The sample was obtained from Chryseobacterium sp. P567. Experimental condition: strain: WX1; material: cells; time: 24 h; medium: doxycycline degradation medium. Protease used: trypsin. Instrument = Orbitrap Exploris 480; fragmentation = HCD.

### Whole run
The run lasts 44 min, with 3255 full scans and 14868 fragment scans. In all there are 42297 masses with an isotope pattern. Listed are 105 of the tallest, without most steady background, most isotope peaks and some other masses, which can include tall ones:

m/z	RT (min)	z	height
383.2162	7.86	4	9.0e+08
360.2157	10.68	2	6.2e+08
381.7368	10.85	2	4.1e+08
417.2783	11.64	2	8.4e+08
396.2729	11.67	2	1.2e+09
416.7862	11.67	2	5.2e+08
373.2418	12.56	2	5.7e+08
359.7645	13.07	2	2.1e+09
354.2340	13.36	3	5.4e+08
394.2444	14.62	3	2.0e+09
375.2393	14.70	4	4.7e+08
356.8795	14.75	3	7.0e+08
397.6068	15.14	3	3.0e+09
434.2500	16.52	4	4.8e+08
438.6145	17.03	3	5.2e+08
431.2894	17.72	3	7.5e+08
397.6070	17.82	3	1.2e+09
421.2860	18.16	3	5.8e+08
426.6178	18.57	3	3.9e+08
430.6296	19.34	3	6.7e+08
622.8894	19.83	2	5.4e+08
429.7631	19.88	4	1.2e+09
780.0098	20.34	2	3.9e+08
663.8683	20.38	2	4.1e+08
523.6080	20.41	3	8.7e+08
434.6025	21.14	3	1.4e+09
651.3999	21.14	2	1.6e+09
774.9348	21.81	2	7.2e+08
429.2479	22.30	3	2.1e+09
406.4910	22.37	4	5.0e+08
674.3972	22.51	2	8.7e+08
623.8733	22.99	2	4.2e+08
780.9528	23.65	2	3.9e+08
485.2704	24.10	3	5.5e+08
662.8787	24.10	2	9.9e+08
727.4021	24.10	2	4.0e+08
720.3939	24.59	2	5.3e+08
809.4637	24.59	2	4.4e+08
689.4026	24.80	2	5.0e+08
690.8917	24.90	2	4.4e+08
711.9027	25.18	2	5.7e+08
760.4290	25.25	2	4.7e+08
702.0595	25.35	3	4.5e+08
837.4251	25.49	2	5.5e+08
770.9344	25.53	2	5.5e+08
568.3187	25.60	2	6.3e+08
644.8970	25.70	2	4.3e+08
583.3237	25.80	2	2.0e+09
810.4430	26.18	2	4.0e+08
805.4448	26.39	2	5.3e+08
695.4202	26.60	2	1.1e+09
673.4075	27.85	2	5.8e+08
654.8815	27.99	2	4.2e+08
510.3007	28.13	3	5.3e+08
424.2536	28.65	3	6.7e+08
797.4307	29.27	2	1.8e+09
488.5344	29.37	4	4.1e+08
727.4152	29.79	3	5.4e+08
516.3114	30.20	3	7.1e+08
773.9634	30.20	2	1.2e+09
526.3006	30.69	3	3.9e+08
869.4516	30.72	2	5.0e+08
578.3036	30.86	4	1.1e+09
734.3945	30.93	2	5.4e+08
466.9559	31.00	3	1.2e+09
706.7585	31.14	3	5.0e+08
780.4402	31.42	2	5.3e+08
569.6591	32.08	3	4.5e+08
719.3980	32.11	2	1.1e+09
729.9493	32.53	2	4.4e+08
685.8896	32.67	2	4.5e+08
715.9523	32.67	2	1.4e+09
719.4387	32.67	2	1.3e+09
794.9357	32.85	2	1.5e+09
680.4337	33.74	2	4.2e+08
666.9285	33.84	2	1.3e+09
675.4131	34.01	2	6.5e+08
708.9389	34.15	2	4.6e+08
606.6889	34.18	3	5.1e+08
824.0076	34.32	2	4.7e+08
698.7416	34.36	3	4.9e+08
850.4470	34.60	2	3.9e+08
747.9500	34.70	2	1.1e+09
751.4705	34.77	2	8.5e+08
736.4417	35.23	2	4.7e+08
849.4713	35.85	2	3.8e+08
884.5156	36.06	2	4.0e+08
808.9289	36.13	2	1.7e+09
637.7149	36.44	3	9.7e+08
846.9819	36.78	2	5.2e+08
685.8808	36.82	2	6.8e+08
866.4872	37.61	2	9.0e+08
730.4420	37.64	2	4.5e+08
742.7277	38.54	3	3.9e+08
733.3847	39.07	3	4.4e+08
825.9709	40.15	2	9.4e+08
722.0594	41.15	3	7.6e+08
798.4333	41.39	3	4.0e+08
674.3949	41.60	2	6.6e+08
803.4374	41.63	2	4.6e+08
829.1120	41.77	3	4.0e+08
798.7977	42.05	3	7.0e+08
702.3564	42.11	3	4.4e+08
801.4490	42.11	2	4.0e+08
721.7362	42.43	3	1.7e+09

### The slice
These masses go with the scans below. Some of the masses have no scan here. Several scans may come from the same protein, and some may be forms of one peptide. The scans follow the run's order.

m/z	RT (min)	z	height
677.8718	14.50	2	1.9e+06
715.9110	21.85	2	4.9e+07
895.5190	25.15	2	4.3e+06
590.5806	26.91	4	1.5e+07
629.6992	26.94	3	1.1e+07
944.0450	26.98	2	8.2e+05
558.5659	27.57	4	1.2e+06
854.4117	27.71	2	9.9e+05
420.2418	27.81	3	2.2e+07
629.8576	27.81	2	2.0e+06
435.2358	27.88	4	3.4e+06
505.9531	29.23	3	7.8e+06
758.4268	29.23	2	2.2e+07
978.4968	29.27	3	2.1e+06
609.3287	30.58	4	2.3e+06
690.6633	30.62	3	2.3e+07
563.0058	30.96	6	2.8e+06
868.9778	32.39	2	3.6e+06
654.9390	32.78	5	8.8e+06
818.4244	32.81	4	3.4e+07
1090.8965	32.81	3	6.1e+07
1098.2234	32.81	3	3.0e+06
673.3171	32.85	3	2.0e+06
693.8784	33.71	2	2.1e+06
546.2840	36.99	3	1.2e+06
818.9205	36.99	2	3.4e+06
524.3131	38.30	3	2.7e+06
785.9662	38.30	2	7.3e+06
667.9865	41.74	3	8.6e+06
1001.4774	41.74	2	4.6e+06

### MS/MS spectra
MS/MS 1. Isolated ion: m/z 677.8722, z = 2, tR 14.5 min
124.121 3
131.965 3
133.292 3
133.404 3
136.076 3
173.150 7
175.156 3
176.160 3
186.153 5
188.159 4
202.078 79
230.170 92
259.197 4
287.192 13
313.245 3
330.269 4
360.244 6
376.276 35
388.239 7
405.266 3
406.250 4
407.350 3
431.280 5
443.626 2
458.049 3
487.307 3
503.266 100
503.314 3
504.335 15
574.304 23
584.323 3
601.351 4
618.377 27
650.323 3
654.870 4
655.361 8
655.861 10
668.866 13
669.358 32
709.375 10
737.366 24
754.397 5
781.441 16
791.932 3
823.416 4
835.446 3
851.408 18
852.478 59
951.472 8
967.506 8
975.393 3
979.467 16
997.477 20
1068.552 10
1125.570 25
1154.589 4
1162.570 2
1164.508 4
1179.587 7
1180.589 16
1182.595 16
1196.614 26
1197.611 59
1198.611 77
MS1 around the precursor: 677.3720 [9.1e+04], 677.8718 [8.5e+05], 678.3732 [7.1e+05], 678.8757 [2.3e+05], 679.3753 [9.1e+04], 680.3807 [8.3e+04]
Possible sequences: {"(tmt)-GTDAYNQK(tmt)": "98%"}
Ion assignments:
136.076  immonium Y
230.170  tag ion
259.197  a1
287.192  b1
360.244  a2
376.276  y1
388.239  b2
487.307  y2-NH3
503.266  b3
504.335  y2
574.304  b4
601.351  y3-NH3
618.377  y3
668.866  precursor-H2O++
669.358  precursor-NH3++
709.375  a5
737.366  b5
781.441  y4
823.416  a6
835.446  y5-NH3
851.408  b6
852.478  y5
951.472  a7
967.506  y6
979.467  b7
1068.552  y7

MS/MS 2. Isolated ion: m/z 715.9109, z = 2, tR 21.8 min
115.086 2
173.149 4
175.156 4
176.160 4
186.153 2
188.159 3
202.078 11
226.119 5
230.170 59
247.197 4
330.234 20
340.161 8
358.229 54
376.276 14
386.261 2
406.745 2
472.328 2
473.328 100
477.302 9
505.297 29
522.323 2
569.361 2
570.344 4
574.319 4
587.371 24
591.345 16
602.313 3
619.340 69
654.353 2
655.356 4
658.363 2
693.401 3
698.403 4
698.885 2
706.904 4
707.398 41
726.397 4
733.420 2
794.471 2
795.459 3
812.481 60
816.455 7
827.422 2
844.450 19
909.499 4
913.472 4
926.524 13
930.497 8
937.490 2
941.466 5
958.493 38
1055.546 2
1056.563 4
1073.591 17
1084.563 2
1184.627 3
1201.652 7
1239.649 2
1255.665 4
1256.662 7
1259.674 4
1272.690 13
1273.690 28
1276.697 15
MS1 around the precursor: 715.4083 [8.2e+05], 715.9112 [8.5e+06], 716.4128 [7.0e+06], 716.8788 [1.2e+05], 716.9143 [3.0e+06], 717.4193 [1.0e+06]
Possible sequences: {"(tmt)-QFNPQNPK(tmt)": "99%"}
Ion assignments:
226.119  internal-PQ
230.170  tag ion
330.234  a1
340.161  internal-NPQ
358.229  b1
376.276  y1
406.745  y5++
473.328  y2
477.302  a2
505.297  b2
569.361  y3-H2O
570.344  y3-NH3
587.371  y3
591.345  a3
602.313  b3-NH3
619.340  b3
698.403  y4-NH3
706.904  precursor-H2O++
707.398  precursor-NH3++
795.459  y5-NH3
812.481  y5
816.455  a5
827.422  b5-NH3
844.450  b5
909.499  y6-NH3
926.524  y6
930.497  a6
941.466  b6-NH3
958.493  b6
1055.546  b7
1056.563  y7-NH3
1073.591  y7

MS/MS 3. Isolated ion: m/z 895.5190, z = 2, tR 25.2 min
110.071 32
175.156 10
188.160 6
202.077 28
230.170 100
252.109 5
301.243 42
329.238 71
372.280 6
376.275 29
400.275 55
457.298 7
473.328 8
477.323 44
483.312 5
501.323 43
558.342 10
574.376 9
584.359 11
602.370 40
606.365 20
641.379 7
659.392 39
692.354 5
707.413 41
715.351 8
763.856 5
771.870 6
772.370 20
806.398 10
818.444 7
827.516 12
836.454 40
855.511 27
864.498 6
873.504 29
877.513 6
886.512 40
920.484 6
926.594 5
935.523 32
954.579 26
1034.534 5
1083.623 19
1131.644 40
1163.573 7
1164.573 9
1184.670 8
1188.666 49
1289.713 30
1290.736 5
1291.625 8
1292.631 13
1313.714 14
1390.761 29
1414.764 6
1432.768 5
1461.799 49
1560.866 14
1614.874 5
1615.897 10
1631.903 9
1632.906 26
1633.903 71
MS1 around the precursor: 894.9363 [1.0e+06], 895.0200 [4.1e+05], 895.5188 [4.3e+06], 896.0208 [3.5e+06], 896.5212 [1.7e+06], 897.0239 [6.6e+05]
Possible sequences: {"(tmt)-VATTGPVVETETK(tmt)": "99%"}
Ion assignments:
230.170  tag ion
301.243  a1
329.238  b1
372.280  a2
376.275  y1
400.275  b2
473.328  a3
477.323  y2
483.312  b3-H2O
501.323  b3
574.376  a4
584.359  b4-H2O
602.370  b4
606.365  y3
641.379  b5-H2O
659.392  b5
707.413  y4
818.444  y5-H2O
827.516  a7
836.454  y5
855.511  b7
886.512  precursor-H2O++
935.523  y6
954.579  b8
1083.623  b9
1131.644  y8
1184.670  b10
1188.666  y9
1289.713  y10
1313.714  b11
1390.761  y11
1414.764  b12
1461.799  y12

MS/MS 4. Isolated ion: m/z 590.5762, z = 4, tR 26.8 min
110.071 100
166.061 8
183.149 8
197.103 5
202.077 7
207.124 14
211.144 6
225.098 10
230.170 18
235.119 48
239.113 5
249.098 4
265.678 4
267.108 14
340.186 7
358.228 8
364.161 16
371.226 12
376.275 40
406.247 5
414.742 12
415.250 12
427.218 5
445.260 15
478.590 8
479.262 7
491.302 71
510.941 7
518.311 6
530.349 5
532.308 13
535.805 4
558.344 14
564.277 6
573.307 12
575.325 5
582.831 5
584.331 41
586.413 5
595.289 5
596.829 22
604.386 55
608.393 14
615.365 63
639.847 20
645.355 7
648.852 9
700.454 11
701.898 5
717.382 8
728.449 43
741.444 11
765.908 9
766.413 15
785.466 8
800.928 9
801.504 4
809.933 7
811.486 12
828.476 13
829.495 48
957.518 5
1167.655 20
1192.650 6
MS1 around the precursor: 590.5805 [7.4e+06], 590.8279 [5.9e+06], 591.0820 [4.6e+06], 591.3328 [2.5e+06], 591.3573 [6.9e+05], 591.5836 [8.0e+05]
Possible sequences: {"(tmt)-QSIGLTPHEPLESHIDK(tmt)": "90%"}
Ion assignments:
110.071  immonium H
183.149  internal-PL-CO
197.103  internal-SH-CO
207.124  internal-PH-CO
211.144  internal-PL
225.098  internal-SH
230.170  tag ion
235.119  internal-PH
239.113  internal-HE-CO
249.098  internal-HE-H2O
267.108  internal-HE
340.186  internal-EPL
358.228  b1
364.161  internal-PHE
371.226  y4++
376.275  y1
414.742  y5++
427.218  internal-PLES
445.260  b2
478.590  y10+++
479.262  y6++
491.302  y2
510.941  y11+++
530.349  a3
532.308  b8++
535.805  y7++
558.344  b3
564.277  internal-PLESH
575.325  y8-H2O++
584.331  y8++
596.829  b9++
604.386  y3
615.365  b4
639.847  y9-H2O++
645.355  b10++
648.852  y9++
700.454  a5
701.898  b11++
717.382  y10++
728.449  b5
741.444  y4
765.908  y11++
766.413  b12++
800.928  b13-H2O++
801.504  a6
809.933  b13++
811.486  b6-H2O
828.476  y5
829.495  b6
957.518  y6
1167.655  y8
1192.650  b9

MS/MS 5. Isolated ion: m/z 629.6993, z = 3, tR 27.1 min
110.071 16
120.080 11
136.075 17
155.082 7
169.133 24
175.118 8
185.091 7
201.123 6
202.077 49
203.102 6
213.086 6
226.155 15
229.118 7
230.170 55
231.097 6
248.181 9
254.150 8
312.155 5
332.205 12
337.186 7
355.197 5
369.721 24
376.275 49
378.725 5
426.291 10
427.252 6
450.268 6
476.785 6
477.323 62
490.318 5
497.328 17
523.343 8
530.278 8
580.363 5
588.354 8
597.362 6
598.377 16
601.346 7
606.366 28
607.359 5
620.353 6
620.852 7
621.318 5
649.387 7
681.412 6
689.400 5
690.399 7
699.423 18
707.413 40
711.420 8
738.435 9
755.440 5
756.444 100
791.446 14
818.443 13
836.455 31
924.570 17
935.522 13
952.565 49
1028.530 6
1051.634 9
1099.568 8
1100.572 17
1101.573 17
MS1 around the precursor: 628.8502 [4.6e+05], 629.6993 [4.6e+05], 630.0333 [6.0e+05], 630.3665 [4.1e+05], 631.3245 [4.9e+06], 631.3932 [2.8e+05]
Compared with scan 3, this peptide measures about 97.05 Da heavier. Shared peaks include that scan's y1, y2, y3, y4, y5 and y6. Moved by the same mass: that scan's b1 to 426.291 (b2 here), b2 to 497.328 (b3 here), b3 to 598.377 (b4 here), b4 to 699.423 (b5 here), b5 to 756.444 (b6 here).
Possible sequences: {"(tmt)-PVATTGPVVETETK(tmt)": "99%"}
Ion assignments:
155.082  internal-GP
185.091  internal-TT-H2O
201.123  internal-VE-CO
203.102  internal-TT
213.086  internal-ET-H2O
229.118  internal-VE
230.170  tag ion
231.097  internal-ET
254.150  internal-GPV
355.197  internal-TGPV
376.275  y1
426.291  b2
477.323  y2
497.328  b3
580.363  b4-H2O
588.354  y3-H2O
598.377  b4
606.366  y3
681.412  b5-H2O
689.400  y4-H2O
699.423  b5
707.413  y4
738.435  b6-H2O
756.444  b6
818.443  y5-H2O
836.455  y5
924.570  a8
935.522  y6
952.565  b8
1051.634  b9

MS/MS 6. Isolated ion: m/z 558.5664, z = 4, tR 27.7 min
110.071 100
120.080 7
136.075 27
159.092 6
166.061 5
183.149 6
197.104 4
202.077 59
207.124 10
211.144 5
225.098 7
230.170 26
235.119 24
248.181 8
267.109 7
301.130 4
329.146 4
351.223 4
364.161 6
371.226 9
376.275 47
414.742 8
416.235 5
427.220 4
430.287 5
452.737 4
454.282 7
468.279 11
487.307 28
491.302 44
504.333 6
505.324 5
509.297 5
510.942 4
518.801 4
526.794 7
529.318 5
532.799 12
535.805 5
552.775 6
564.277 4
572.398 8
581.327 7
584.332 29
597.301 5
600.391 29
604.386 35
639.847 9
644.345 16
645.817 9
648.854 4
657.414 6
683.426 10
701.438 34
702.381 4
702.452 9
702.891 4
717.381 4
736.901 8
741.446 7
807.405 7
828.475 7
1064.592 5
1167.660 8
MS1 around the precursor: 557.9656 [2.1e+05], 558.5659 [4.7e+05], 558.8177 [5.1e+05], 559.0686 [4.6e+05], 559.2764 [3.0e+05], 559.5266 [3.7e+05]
Against scan 4, this peptide measures about 128.04 Da lighter. The peaks in common include scan 4's y5, y5++, y7++, y8, y8++, y9++, y10++ and y11+++. Shifted by that mass, divided by the ion's charge: that scan's b8++ to 468.279 (b7++ here), b9 to 1064.592 (b8 here), b9++ to 532.799 (b8++ here), b10++ to 581.327 (b9++ here).
Possible sequences: {"(tmt)-SIGLTPHEPLESHIDK(tmt)": "99%"}
Ion assignments:
110.071  immonium H
183.149  internal-PL-CO
197.104  internal-SH-CO
207.124  internal-PH-CO
211.144  internal-PL
225.098  internal-SH
230.170  tag ion
235.119  internal-PH
267.109  internal-HE
364.161  internal-PHE
371.226  y4++
376.275  y1
414.742  y5++
427.220  internal-PLES
430.287  b2
468.279  b7++
487.307  b3
491.302  y2
510.942  y11+++
526.794  y7-H2O++
532.799  b8++
535.805  y7++
564.277  internal-PLESH
572.398  a4
581.327  b9++
584.332  y8++
600.391  b4
604.386  y3
639.847  y9-H2O++
648.854  y9++
683.426  b5-H2O
701.438  b5
717.381  y10++
736.901  b12-H2O++
741.446  y4
828.475  y5
1064.592  b8
1167.660  y8

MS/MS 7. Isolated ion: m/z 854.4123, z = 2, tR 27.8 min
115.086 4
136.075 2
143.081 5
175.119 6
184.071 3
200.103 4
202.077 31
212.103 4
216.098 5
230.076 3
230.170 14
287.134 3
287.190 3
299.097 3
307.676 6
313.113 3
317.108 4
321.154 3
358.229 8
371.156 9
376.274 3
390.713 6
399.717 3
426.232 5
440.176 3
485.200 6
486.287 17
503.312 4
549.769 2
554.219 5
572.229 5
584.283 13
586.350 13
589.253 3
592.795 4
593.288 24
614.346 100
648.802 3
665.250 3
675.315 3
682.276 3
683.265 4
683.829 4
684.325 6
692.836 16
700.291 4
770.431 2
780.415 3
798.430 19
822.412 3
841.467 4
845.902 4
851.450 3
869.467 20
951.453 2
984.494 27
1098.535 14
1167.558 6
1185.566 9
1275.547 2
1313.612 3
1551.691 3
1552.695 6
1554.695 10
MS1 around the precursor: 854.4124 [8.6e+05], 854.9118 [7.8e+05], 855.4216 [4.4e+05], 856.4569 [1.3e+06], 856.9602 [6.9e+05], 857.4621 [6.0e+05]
Possible sequences: {"(tmt)-GFSTAEESNAFYR": "55%"}
Ion assignments:
136.075  immonium Y
175.119  y1
230.170  tag ion
287.190  b1
321.154  y2-NH3
822.412  b6
845.902  precursor-NH3++
951.453  b7

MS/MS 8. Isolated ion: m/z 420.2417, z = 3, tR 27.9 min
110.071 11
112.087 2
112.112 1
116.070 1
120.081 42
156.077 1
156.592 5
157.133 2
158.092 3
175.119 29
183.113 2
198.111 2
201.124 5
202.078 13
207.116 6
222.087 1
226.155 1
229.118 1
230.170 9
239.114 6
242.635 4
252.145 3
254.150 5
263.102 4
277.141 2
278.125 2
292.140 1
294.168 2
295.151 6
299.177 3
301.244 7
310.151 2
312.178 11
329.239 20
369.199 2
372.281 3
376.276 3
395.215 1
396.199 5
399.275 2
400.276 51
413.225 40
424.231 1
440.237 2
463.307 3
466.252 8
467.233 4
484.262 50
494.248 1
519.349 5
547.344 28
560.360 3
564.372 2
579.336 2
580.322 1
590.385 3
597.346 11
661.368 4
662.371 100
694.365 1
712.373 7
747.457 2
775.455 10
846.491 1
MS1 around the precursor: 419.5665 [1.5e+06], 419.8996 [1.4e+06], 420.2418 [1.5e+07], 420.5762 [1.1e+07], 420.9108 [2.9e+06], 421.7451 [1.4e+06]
Possible sequences: {"(tmt)-VAFDLATHR": "99%"}
Ion assignments:
110.071  immonium H
112.087  immonium R-NH3
120.081  immonium F
156.592  y2++
158.092  y1-NH3
175.119  y1
198.111  y3-H2O++
201.124  internal-DL-CO
207.116  y3++
229.118  internal-DL
230.170  tag ion
239.114  internal-TH
242.635  y4++
263.102  internal-FD
292.140  internal-ATH-H2O
294.168  y2-H2O
295.151  y2-NH3
299.177  y5++
301.244  a1
310.151  internal-ATH
312.178  y2
329.239  b1
372.281  a2
395.215  y3-H2O
396.199  y3-NH3
400.276  b2
413.225  y3
466.252  y4-H2O
467.233  y4-NH3
484.262  y4
519.349  a3
547.344  b3
579.336  y5-H2O
580.322  y5-NH3
597.346  y5
662.371  b4
694.365  y6-H2O
712.373  y6
747.457  a5
775.455  b5
846.491  b6

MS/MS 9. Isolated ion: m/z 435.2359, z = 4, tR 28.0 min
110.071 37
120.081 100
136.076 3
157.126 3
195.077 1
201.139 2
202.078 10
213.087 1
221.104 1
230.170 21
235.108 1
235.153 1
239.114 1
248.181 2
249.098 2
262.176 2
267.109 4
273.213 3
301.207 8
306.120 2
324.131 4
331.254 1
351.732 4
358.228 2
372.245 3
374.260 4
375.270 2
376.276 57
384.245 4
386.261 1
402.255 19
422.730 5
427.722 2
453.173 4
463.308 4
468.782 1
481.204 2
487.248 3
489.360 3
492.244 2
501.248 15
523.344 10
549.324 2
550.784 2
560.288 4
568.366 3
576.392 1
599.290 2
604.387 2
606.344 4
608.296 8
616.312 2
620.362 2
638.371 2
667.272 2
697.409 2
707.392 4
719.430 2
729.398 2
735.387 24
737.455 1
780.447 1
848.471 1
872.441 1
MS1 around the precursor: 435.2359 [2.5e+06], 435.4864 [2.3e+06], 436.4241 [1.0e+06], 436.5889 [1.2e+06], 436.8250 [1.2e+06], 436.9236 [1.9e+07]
Possible sequences: {"(tmt)-ATFGEHEVDFK(tmt)": "99%"}
Ion assignments:
110.071  immonium H
120.081  immonium F
230.170  tag ion
239.114  internal-EH-CO
249.098  internal-EH-H2O
262.176  y2++
267.109  internal-EH
273.213  a1
301.207  b1
306.120  internal-GEH-H2O
324.131  internal-GEH
374.260  a2
376.276  y1
384.245  b2-H2O
402.255  b2
427.722  b6-H2O++
453.173  internal-GEHE
481.204  internal-HEVD
492.244  b7-H2O++
501.248  b7++
523.344  y2
549.324  b3
550.784  b8++
599.290  b9-H2O++
606.344  b4
608.296  b9++
620.362  y3-H2O
638.371  y3
707.392  a5
719.430  y4-H2O
735.387  b5
848.471  y5-H2O
872.441  b6

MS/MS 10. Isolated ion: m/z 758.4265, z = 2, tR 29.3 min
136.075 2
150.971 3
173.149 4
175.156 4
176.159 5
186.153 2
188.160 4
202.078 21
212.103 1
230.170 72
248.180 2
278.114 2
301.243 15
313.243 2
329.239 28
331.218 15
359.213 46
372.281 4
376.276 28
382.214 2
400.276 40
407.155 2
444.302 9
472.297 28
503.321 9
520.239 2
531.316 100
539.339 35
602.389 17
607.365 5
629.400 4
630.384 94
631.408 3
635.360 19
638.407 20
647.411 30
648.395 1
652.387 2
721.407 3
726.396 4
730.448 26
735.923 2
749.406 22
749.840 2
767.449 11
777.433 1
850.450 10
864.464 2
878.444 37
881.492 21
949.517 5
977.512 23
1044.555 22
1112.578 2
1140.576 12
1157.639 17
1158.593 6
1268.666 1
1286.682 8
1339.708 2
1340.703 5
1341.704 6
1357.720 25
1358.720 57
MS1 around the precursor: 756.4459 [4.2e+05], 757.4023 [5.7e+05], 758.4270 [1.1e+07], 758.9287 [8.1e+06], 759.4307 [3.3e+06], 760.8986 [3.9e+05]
Possible sequences: {"(tmt)-ELYNEVYK(tmt)": "99%"}
Ion assignments:
136.075  immonium Y
230.170  tag ion
331.218  a1
359.213  b1
376.276  y1
407.155  internal-YNE
444.302  a2
472.297  b2
520.239  internal-LYNE
539.339  y2
607.365  a3
635.360  b3
638.407  y3
721.407  a4
749.406  b4
767.449  y4
850.450  a5
864.464  y5-NH3
878.444  b5
881.492  y5
949.517  a6
977.512  b6
1044.555  y6
1112.578  a7
1140.576  b7
1157.639  y7

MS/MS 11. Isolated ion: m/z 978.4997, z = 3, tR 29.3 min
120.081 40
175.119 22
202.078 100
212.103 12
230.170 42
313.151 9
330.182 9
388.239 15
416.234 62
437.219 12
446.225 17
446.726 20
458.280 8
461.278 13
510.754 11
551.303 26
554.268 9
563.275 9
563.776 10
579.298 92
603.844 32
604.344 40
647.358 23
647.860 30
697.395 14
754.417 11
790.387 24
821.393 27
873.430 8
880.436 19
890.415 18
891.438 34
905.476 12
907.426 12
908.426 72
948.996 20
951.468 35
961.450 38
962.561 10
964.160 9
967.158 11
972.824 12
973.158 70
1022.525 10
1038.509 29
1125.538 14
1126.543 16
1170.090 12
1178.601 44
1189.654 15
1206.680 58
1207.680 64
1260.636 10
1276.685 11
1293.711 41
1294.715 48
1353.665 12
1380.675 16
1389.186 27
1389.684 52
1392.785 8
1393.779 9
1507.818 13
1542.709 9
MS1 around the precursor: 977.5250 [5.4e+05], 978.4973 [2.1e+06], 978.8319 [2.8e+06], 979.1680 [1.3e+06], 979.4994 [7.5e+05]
Possible sequences: {"(tmt)-GEYPNTFSSGSANVSPFTNQSK(tmt)R": "99%"}
Ion assignments:
120.081  immonium F
175.119  y1
230.170  tag ion
313.151  internal-PNT
388.239  a2
416.234  b2
551.303  a3
579.298  b3
603.844  y8++
604.344  y8++ 13C
647.358  y9++
647.860  y9++ 13C
790.387  b5
873.430  b6-H2O
891.438  b6
962.561  y6
972.824  precursor-NH3+++
1038.509  b7
1125.538  b8
1126.543  b8 13C
1189.654  y8-NH3
1206.680  y8
1207.680  y8 13C
1276.685  y9-NH3
1293.711  y9
1294.715  y9 13C
1392.785  y10
1393.779  y10 13C

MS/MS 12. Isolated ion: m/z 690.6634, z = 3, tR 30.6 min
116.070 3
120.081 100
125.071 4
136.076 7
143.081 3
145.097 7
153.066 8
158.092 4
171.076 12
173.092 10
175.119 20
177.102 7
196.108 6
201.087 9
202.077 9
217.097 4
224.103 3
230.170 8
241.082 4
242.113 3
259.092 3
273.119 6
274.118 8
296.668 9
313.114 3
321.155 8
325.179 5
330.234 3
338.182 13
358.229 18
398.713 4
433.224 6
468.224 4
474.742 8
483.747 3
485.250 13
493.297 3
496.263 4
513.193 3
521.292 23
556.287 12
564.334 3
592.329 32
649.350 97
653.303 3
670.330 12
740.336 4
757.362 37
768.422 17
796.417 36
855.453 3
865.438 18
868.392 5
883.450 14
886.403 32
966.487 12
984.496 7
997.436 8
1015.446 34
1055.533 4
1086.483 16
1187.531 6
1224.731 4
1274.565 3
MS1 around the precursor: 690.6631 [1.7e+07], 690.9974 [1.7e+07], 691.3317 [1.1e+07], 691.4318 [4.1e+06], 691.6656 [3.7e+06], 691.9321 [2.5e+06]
Possible sequences: {"(tmt)-QYAGFSTAEESNAFYR": "99%"}
Ion assignments:
120.081  immonium F
136.076  immonium Y
145.097  internal-TA-CO
158.092  y1-NH3
173.092  internal-TA
175.119  y1
201.087  internal-AE
230.170  tag ion
241.082  internal-EE-H2O
259.092  internal-EE
273.119  internal-SNA
321.155  y2-NH3
330.234  a1
338.182  y2
358.229  b1
468.224  y3-NH3
485.250  y3
493.297  a2
521.292  b2
556.287  y4
564.334  a3
592.329  b3
649.350  b4
653.303  y5-NH3
670.330  y5
740.336  y6-NH3
757.362  y6
768.422  a5
796.417  b5
855.453  a6
865.438  b6-H2O
868.392  y7-H2O
883.450  b6
886.403  y7
966.487  b7-H2O
984.496  b7
997.436  y8-H2O
1015.446  y8
1055.533  b8
1086.483  y9
1187.531  y10
1274.565  y11

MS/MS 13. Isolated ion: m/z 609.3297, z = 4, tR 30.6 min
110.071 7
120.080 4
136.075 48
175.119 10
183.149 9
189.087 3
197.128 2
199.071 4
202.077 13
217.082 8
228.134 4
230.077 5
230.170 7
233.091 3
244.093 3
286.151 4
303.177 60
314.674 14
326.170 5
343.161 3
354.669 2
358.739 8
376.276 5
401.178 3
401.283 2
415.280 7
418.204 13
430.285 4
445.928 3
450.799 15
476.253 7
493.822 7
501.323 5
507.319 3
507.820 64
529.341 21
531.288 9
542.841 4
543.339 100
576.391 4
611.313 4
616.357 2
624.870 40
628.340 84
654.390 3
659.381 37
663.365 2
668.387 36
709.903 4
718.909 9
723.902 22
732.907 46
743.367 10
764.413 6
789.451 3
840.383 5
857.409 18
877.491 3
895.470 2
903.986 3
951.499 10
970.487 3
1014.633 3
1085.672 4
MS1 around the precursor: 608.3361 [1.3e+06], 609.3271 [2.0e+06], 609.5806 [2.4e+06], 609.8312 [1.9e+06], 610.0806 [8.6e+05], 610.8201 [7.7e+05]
Possible sequences: {"(tmt)-K(tmt)EIANAYSELNDPIDQR": "99%"}
Ion assignments:
136.075  immonium Y
175.119  y1
189.087  internal-SE-CO
199.071  internal-SE-H2O
217.082  internal-SE
228.134  internal-LN
230.077  internal-ND
230.170  tag ion
244.093  internal-DQ
286.151  y2-NH3
303.177  y2
314.674  y5++
326.170  internal-DPI
343.161  internal-LND
358.739  b2++
401.178  y3-NH3
415.280  b3++
418.204  y3
450.799  b4++
507.820  b5++
531.288  y4
543.339  b6++
611.313  y5-NH3
616.357  b7-NH3++
624.870  b7++
628.340  y5
659.381  b8-H2O++
668.387  b8++
723.902  b9-H2O++
732.907  b9++
743.367  y6
789.451  b10++
840.383  y7-NH3
857.409  y7
895.470  b12-NH3++
903.986  b12++
970.487  y8
1014.633  b5
1085.672  b6

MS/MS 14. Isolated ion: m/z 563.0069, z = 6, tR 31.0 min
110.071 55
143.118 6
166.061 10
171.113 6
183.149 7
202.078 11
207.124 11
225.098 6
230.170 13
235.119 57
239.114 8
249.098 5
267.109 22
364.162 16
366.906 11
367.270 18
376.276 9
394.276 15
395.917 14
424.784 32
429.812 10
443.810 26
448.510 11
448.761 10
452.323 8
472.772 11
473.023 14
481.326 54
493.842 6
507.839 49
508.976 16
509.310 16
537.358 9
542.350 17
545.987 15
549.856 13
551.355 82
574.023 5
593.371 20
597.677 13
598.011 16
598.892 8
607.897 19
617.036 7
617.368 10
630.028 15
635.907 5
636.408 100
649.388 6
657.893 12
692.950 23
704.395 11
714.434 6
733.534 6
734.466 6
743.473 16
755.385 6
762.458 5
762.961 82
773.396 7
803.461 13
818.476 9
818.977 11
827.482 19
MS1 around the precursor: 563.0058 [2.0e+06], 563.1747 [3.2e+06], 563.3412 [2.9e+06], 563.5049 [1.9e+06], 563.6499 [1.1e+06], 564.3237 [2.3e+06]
Possible sequences: {"(tmt)-K(tmt)ISVQSIGLTPHEPLESHIDK(tmt)K(tmt)": "99%"}
Ion assignments:
110.071  immonium H
143.118  internal-IG-CO
171.113  internal-IG
207.124  internal-PH-CO
225.098  internal-SH
230.170  tag ion
235.119  internal-PH
239.114  internal-HE-CO
249.098  internal-HE-H2O
267.109  internal-HE
364.162  internal-PHE
366.906  y5+++
367.270  y2++
376.276  y1
394.276  b3++
395.917  y6+++
424.784  y3++
443.810  b4++
481.326  y4++
507.839  b5++
508.976  y9+++
509.310  y9+++ 13C
542.350  b6-H2O++
549.856  y5++
551.355  b6++
574.023  b12+++
593.371  y6++
597.677  y11+++
598.011  y11+++ 13C
598.892  b7-H2O++
607.897  b7++
617.036  b13+++
617.368  b13+++ 13C
630.028  y12+++
636.408  b8++
649.388  b14+++
657.893  y7++
692.950  b9++
714.434  y8++
733.534  y2
734.466  b10-H2O++
743.473  b10++
762.961  y9++
818.476  y10-H2O++
818.977  y10-NH3++
827.482  y10++

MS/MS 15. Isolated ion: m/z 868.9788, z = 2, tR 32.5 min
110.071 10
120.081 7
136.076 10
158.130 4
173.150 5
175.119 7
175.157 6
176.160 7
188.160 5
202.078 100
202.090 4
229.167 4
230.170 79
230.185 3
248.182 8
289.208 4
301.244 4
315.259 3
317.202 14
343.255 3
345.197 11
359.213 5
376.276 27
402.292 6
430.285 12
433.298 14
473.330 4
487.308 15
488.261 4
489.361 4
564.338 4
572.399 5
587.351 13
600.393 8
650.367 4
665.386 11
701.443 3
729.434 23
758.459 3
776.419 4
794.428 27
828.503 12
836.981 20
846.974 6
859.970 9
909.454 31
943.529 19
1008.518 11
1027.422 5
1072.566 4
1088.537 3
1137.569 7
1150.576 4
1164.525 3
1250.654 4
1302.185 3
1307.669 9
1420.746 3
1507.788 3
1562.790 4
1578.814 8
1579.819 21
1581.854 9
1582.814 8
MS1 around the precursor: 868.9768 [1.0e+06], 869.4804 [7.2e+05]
Possible sequences: {"(tmt)-SIGIEVN(deam)ETMGK(tmt)": "99%"}
Ion assignments:
230.170  tag ion
289.208  a1
317.202  b1
376.276  y1
402.292  a2
430.285  b2
433.298  y2
487.308  b3
564.338  y3
572.399  a4
600.393  b4
665.386  y4
701.443  a5
729.434  b5
776.419  y5-H2O
794.428  y5
828.503  b6
859.970  precursor-H2O++
909.454  y6
943.529  b7
1008.518  y7
1072.566  b8
1137.569  y8
1250.654  y9
1307.669  y10
1420.746  y11

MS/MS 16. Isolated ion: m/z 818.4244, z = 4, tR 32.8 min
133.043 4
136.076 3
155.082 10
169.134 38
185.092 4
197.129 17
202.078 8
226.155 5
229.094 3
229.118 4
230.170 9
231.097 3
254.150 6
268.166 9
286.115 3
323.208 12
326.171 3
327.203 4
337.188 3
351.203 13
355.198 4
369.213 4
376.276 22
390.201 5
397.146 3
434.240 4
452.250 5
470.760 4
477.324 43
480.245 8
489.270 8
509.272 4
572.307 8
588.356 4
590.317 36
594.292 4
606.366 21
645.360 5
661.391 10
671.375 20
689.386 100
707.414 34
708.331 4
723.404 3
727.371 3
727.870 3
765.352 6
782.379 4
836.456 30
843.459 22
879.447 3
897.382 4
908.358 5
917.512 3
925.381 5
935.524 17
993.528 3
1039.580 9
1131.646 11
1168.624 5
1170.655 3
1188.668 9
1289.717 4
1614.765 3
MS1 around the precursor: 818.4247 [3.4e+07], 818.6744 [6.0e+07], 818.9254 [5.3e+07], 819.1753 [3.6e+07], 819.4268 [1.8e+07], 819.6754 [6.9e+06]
Compared with scan 5, this peptide measures about 1383.59 Da heavier. Recurring here: that scan's y1, y2, y3, y4, y5 and y6.
Possible sequences: {"(tmt)-C(cam)VTVPGPVENNGC(cam)PVATTGPVVETETK(tmt)": "99%"}
Ion assignments:
133.043  immonium C(cam)
155.082  internal-PG
169.134  internal-VP-CO
197.129  internal-VP
229.094  internal-NN
229.118  internal-VE
230.170  tag ion
231.097  internal-ET
254.150  internal-VPG
268.166  internal-PVA
286.115  internal-NNG
326.171  internal-PVE
351.203  internal-VPGP
355.198  internal-TVPG
369.213  internal-PVAT
376.276  y1
390.201  b1
477.324  y2
480.245  internal-PGPVE
489.270  b2
572.307  b3-H2O
588.356  y3-H2O
590.317  b3
594.292  internal-PGPVEN
606.366  y3
645.360  y10++
661.391  a4
671.375  b4-H2O
689.386  b4
707.414  y4
836.456  y5
843.459  b6
917.512  y6-H2O
935.524  y6
1039.580  b8
1131.646  y8
1168.624  b9
1170.655  y9-H2O
1188.668  y9
1289.717  y10

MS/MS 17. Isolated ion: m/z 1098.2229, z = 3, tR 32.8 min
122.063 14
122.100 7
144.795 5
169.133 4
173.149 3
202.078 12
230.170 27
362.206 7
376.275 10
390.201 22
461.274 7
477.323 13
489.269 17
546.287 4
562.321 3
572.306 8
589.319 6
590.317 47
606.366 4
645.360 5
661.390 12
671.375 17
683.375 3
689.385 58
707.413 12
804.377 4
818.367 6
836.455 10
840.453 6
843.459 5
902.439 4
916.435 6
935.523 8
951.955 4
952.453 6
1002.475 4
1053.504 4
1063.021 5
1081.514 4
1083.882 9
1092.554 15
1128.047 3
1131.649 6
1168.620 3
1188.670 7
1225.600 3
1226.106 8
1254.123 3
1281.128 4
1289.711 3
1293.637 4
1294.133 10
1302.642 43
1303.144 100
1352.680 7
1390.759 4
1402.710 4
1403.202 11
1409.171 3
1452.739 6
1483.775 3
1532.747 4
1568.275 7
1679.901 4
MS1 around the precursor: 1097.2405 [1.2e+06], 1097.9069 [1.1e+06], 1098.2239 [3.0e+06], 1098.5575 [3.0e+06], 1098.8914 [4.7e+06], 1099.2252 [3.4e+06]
Possible sequences: no peptide assigned

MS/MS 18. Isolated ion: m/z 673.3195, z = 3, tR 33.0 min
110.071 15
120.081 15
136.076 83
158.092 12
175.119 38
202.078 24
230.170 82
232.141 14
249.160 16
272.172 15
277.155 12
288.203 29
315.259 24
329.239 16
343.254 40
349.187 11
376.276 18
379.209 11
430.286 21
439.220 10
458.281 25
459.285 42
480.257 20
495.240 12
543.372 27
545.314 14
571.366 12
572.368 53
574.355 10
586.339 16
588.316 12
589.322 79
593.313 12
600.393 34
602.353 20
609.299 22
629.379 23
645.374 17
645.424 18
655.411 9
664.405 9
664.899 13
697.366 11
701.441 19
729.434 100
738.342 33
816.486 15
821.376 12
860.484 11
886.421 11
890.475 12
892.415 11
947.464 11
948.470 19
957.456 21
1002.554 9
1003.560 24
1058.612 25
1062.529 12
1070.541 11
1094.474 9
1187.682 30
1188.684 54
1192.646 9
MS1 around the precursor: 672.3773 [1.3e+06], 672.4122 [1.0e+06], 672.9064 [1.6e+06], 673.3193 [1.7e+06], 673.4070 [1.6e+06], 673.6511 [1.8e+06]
Possible sequences: {"(tmt)-VTLGEMSDAM(ox)EETFGR": "98%"}
Ion assignments:
120.081  immonium F
158.092  y1-NH3
175.119  y1
230.170  tag ion
232.141  y2
329.239  b1
379.209  y3
430.286  b2
480.257  y4
543.372  b3
600.393  b4
609.299  y5
701.441  a5
729.434  b5
738.342  y6
821.376  y7-CH4SO
860.484  b6
892.415  y8-CH4SO
1062.529  b8
1094.474  y10-CH4SO

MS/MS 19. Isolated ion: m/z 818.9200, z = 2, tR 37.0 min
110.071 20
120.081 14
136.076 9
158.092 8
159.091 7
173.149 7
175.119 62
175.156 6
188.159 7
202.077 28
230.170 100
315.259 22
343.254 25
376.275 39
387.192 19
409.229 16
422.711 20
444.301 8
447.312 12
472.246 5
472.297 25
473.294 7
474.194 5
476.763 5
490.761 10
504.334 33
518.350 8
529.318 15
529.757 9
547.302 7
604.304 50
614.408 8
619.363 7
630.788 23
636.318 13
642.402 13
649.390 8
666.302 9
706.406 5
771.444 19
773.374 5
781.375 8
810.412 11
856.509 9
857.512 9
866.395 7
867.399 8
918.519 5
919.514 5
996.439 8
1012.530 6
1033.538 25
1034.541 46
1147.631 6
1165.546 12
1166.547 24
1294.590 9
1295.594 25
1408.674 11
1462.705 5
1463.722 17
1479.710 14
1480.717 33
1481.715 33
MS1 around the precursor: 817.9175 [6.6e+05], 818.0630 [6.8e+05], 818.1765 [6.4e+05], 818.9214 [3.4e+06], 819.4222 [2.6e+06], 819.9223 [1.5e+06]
Possible sequences: {"(tmt)-LEGIEFDLNSDR": "99%"}
Ion assignments:
120.081  immonium F
158.092  y1-NH3
175.119  y1
230.170  tag ion
315.259  a1
343.254  b1
444.301  a2
472.297  b2
474.194  y4-NH3
529.318  b3
604.304  y5
614.408  a4
642.402  b4
771.444  b5
810.412  precursor-NH3++
866.395  y7
918.519  b6
1033.538  b7
1165.546  y10
1294.590  y11

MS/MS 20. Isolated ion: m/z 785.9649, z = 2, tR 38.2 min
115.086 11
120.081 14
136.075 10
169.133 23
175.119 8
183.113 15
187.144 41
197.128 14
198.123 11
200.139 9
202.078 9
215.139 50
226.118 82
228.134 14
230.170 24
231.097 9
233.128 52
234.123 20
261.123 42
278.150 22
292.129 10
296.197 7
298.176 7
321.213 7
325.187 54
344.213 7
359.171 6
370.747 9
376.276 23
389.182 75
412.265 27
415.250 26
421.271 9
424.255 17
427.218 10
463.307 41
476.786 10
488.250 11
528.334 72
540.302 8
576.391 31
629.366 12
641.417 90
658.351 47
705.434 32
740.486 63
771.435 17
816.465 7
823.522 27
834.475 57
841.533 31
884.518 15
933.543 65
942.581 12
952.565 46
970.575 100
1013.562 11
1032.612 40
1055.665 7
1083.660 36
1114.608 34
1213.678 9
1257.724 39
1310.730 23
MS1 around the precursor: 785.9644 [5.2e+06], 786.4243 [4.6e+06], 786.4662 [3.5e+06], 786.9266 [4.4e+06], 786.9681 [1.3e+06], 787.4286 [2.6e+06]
Possible sequences: {"TLVPQVVEELSK(tmt)": "99%"}
Ion assignments:
187.144  a2
197.128  b2-H2O
215.139  b2
230.170  tag ion
296.197  b3-H2O
325.187  internal-VPQ
376.276  y1
424.255  internal-VPQV
463.307  y2
576.391  y3
629.366  y9++
705.434  y4
816.465  y5-H2O
834.475  y5
933.543  y6
1032.612  y7
1257.724  y9

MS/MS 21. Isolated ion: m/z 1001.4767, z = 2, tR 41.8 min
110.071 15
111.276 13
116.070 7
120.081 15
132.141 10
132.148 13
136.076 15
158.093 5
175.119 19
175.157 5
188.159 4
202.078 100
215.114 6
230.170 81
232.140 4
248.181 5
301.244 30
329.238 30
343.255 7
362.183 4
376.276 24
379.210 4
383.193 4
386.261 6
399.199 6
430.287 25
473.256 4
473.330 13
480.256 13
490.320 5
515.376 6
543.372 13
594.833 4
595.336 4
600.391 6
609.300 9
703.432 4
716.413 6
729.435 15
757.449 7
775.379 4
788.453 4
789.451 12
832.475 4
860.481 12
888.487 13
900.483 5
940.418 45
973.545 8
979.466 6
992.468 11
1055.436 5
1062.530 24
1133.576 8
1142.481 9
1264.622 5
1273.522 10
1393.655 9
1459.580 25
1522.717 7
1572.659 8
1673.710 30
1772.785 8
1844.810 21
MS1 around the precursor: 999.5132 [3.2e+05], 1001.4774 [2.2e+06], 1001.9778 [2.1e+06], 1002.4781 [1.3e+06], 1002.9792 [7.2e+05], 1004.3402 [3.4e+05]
Against scan 18, this peptide measures about 16.00 Da lighter. Shared peaks include scan 18's b5, b6, b8, y1, y2, y3, y4 and y5.
Possible sequences: {"(tmt)-VTLGEMSDAMEETFGR": "99%"}
Ion assignments:
120.081  immonium F
158.093  y1-NH3
175.119  y1
215.114  y2-NH3
230.170  tag ion
232.140  y2
301.244  a1
329.238  b1
362.183  y3-NH3
379.210  y3
430.287  b2
480.256  y4
515.376  a3
543.372  b3
600.391  b4
609.300  y5
729.435  b5
832.475  a6
860.481  b6
940.418  y8
992.468  precursor-H2O++
1055.436  y9
1062.530  b8
1133.576  b9
1142.481  y10
1264.622  b10
1273.522  y11
1393.655  b11
1459.580  y13
1522.717  b12
1572.659  y14
1673.710  y15

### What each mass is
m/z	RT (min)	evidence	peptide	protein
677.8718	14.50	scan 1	(tmt)-GTDAYNQK(tmt)	OmpA family protein (A0A411DK60)
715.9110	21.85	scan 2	(tmt)-QFNPQNPK(tmt)	methylmalonyl-CoA mutase (A0A411DP90)
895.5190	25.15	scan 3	(tmt)-VATTGPVVETETK(tmt)	OmpA family protein (A0A411DK60)
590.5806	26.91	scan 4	(tmt)-QSIGLTPHEPLESHIDK(tmt)	Ribosome-associated translation inhibitor RaiA (A0A411DI38)
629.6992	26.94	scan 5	(tmt)-PVATTGPVVETETK(tmt)	OmpA family protein (A0A411DK60)
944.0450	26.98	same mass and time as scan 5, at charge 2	(tmt)-PVATTGPVVETETK(tmt)	OmpA family protein (A0A411DK60)
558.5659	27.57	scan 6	(tmt)-SIGLTPHEPLESHIDK(tmt)	Ribosome-associated translation inhibitor RaiA (A0A411DI38)
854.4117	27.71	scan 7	(tmt)-GFSTAEESNAFYR (uncertain)	methylmalonyl-CoA mutase (A0A411DP90), if the peptide is right
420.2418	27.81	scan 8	(tmt)-VAFDLATHR	methylmalonyl-CoA mutase (A0A411DP90)
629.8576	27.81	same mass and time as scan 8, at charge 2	(tmt)-VAFDLATHR	methylmalonyl-CoA mutase (A0A411DP90)
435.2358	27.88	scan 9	(tmt)-ATFGEHEVDFK(tmt)	lysS
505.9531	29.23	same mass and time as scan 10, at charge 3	(tmt)-ELYNEVYK(tmt)	lysS
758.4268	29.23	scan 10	(tmt)-ELYNEVYK(tmt)	lysS
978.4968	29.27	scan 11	(tmt)-GEYPNTFSSGSANVSPFTNQSK(tmt)R	OmpA family protein (A0A411DK60)
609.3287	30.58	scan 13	(tmt)-K(tmt)EIANAYSELNDPIDQR	lysS
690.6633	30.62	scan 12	(tmt)-QYAGFSTAEESNAFYR	methylmalonyl-CoA mutase (A0A411DP90)
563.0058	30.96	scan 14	(tmt)-K(tmt)ISVQSIGLTPHEPLESHIDK(tmt)K(tmt)	Ribosome-associated translation inhibitor RaiA (A0A411DI38)
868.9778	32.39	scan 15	(tmt)-SIGIEVN(deam)ETMGK(tmt)	lysS
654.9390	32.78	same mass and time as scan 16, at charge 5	(tmt)-C(cam)VTVPGPVENNGC(cam)PVATTGPVVETETK(tmt)	OmpA family protein (A0A411DK60)
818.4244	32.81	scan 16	(tmt)-C(cam)VTVPGPVENNGC(cam)PVATTGPVVETETK(tmt)	OmpA family protein (A0A411DK60)
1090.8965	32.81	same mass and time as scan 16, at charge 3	(tmt)-C(cam)VTVPGPVENNGC(cam)PVATTGPVVETETK(tmt)	OmpA family protein (A0A411DK60)
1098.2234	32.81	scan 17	no label	-
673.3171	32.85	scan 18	(tmt)-VTLGEMSDAM(ox)EETFGR	a variant or close relative of methylmalonyl-CoA mutase (A0A411DP90)
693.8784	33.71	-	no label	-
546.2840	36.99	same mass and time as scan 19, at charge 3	(tmt)-LEGIEFDLNSDR	OmpA family protein (A0A411DK60)
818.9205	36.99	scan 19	(tmt)-LEGIEFDLNSDR	OmpA family protein (A0A411DK60)
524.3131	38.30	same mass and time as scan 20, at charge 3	TLVPQVVEELSK(tmt)	methylmalonyl-CoA mutase (A0A411DP90)
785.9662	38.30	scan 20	TLVPQVVEELSK(tmt)	methylmalonyl-CoA mutase (A0A411DP90)
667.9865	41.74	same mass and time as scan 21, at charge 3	(tmt)-VTLGEMSDAMEETFGR	a variant or close relative of methylmalonyl-CoA mutase (A0A411DP90)
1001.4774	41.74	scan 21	(tmt)-VTLGEMSDAMEETFGR	a variant or close relative of methylmalonyl-CoA mutase (A0A411DP90)

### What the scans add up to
- Scans 1, 3, 5, 11, 16 and 19: 6 peptides of OmpA family protein (EU348_05925, A0A411DK60, Chryseobacterium indologenes). These scans cover residues 29-51, 341-379 and 412-419 of its 479 residues.
- Scans 2, 8, 12, 18, 20 and 21: 5 peptides of methylmalonyl-CoA mutase (EU348_13470, A0A411DP90, Chryseobacterium indologenes) or of its close relatives. Scan 7 may belong here too.
- Scans 4, 6 and 14: 3 peptides of Ribosome-associated translation inhibitor RaiA (EU348_02205, A0A411DI38, Chryseobacterium indologenes). These scans cover residues 2-23 of its 96 residues.
- Scans 9, 10, 13 and 15: 4 peptides of Lysine--tRNA ligase (lysS, A0A411DLS2, Chryseobacterium indologenes). These scans cover residues 92-99, 305-315, 349-360 and 413-429 of its 565 residues.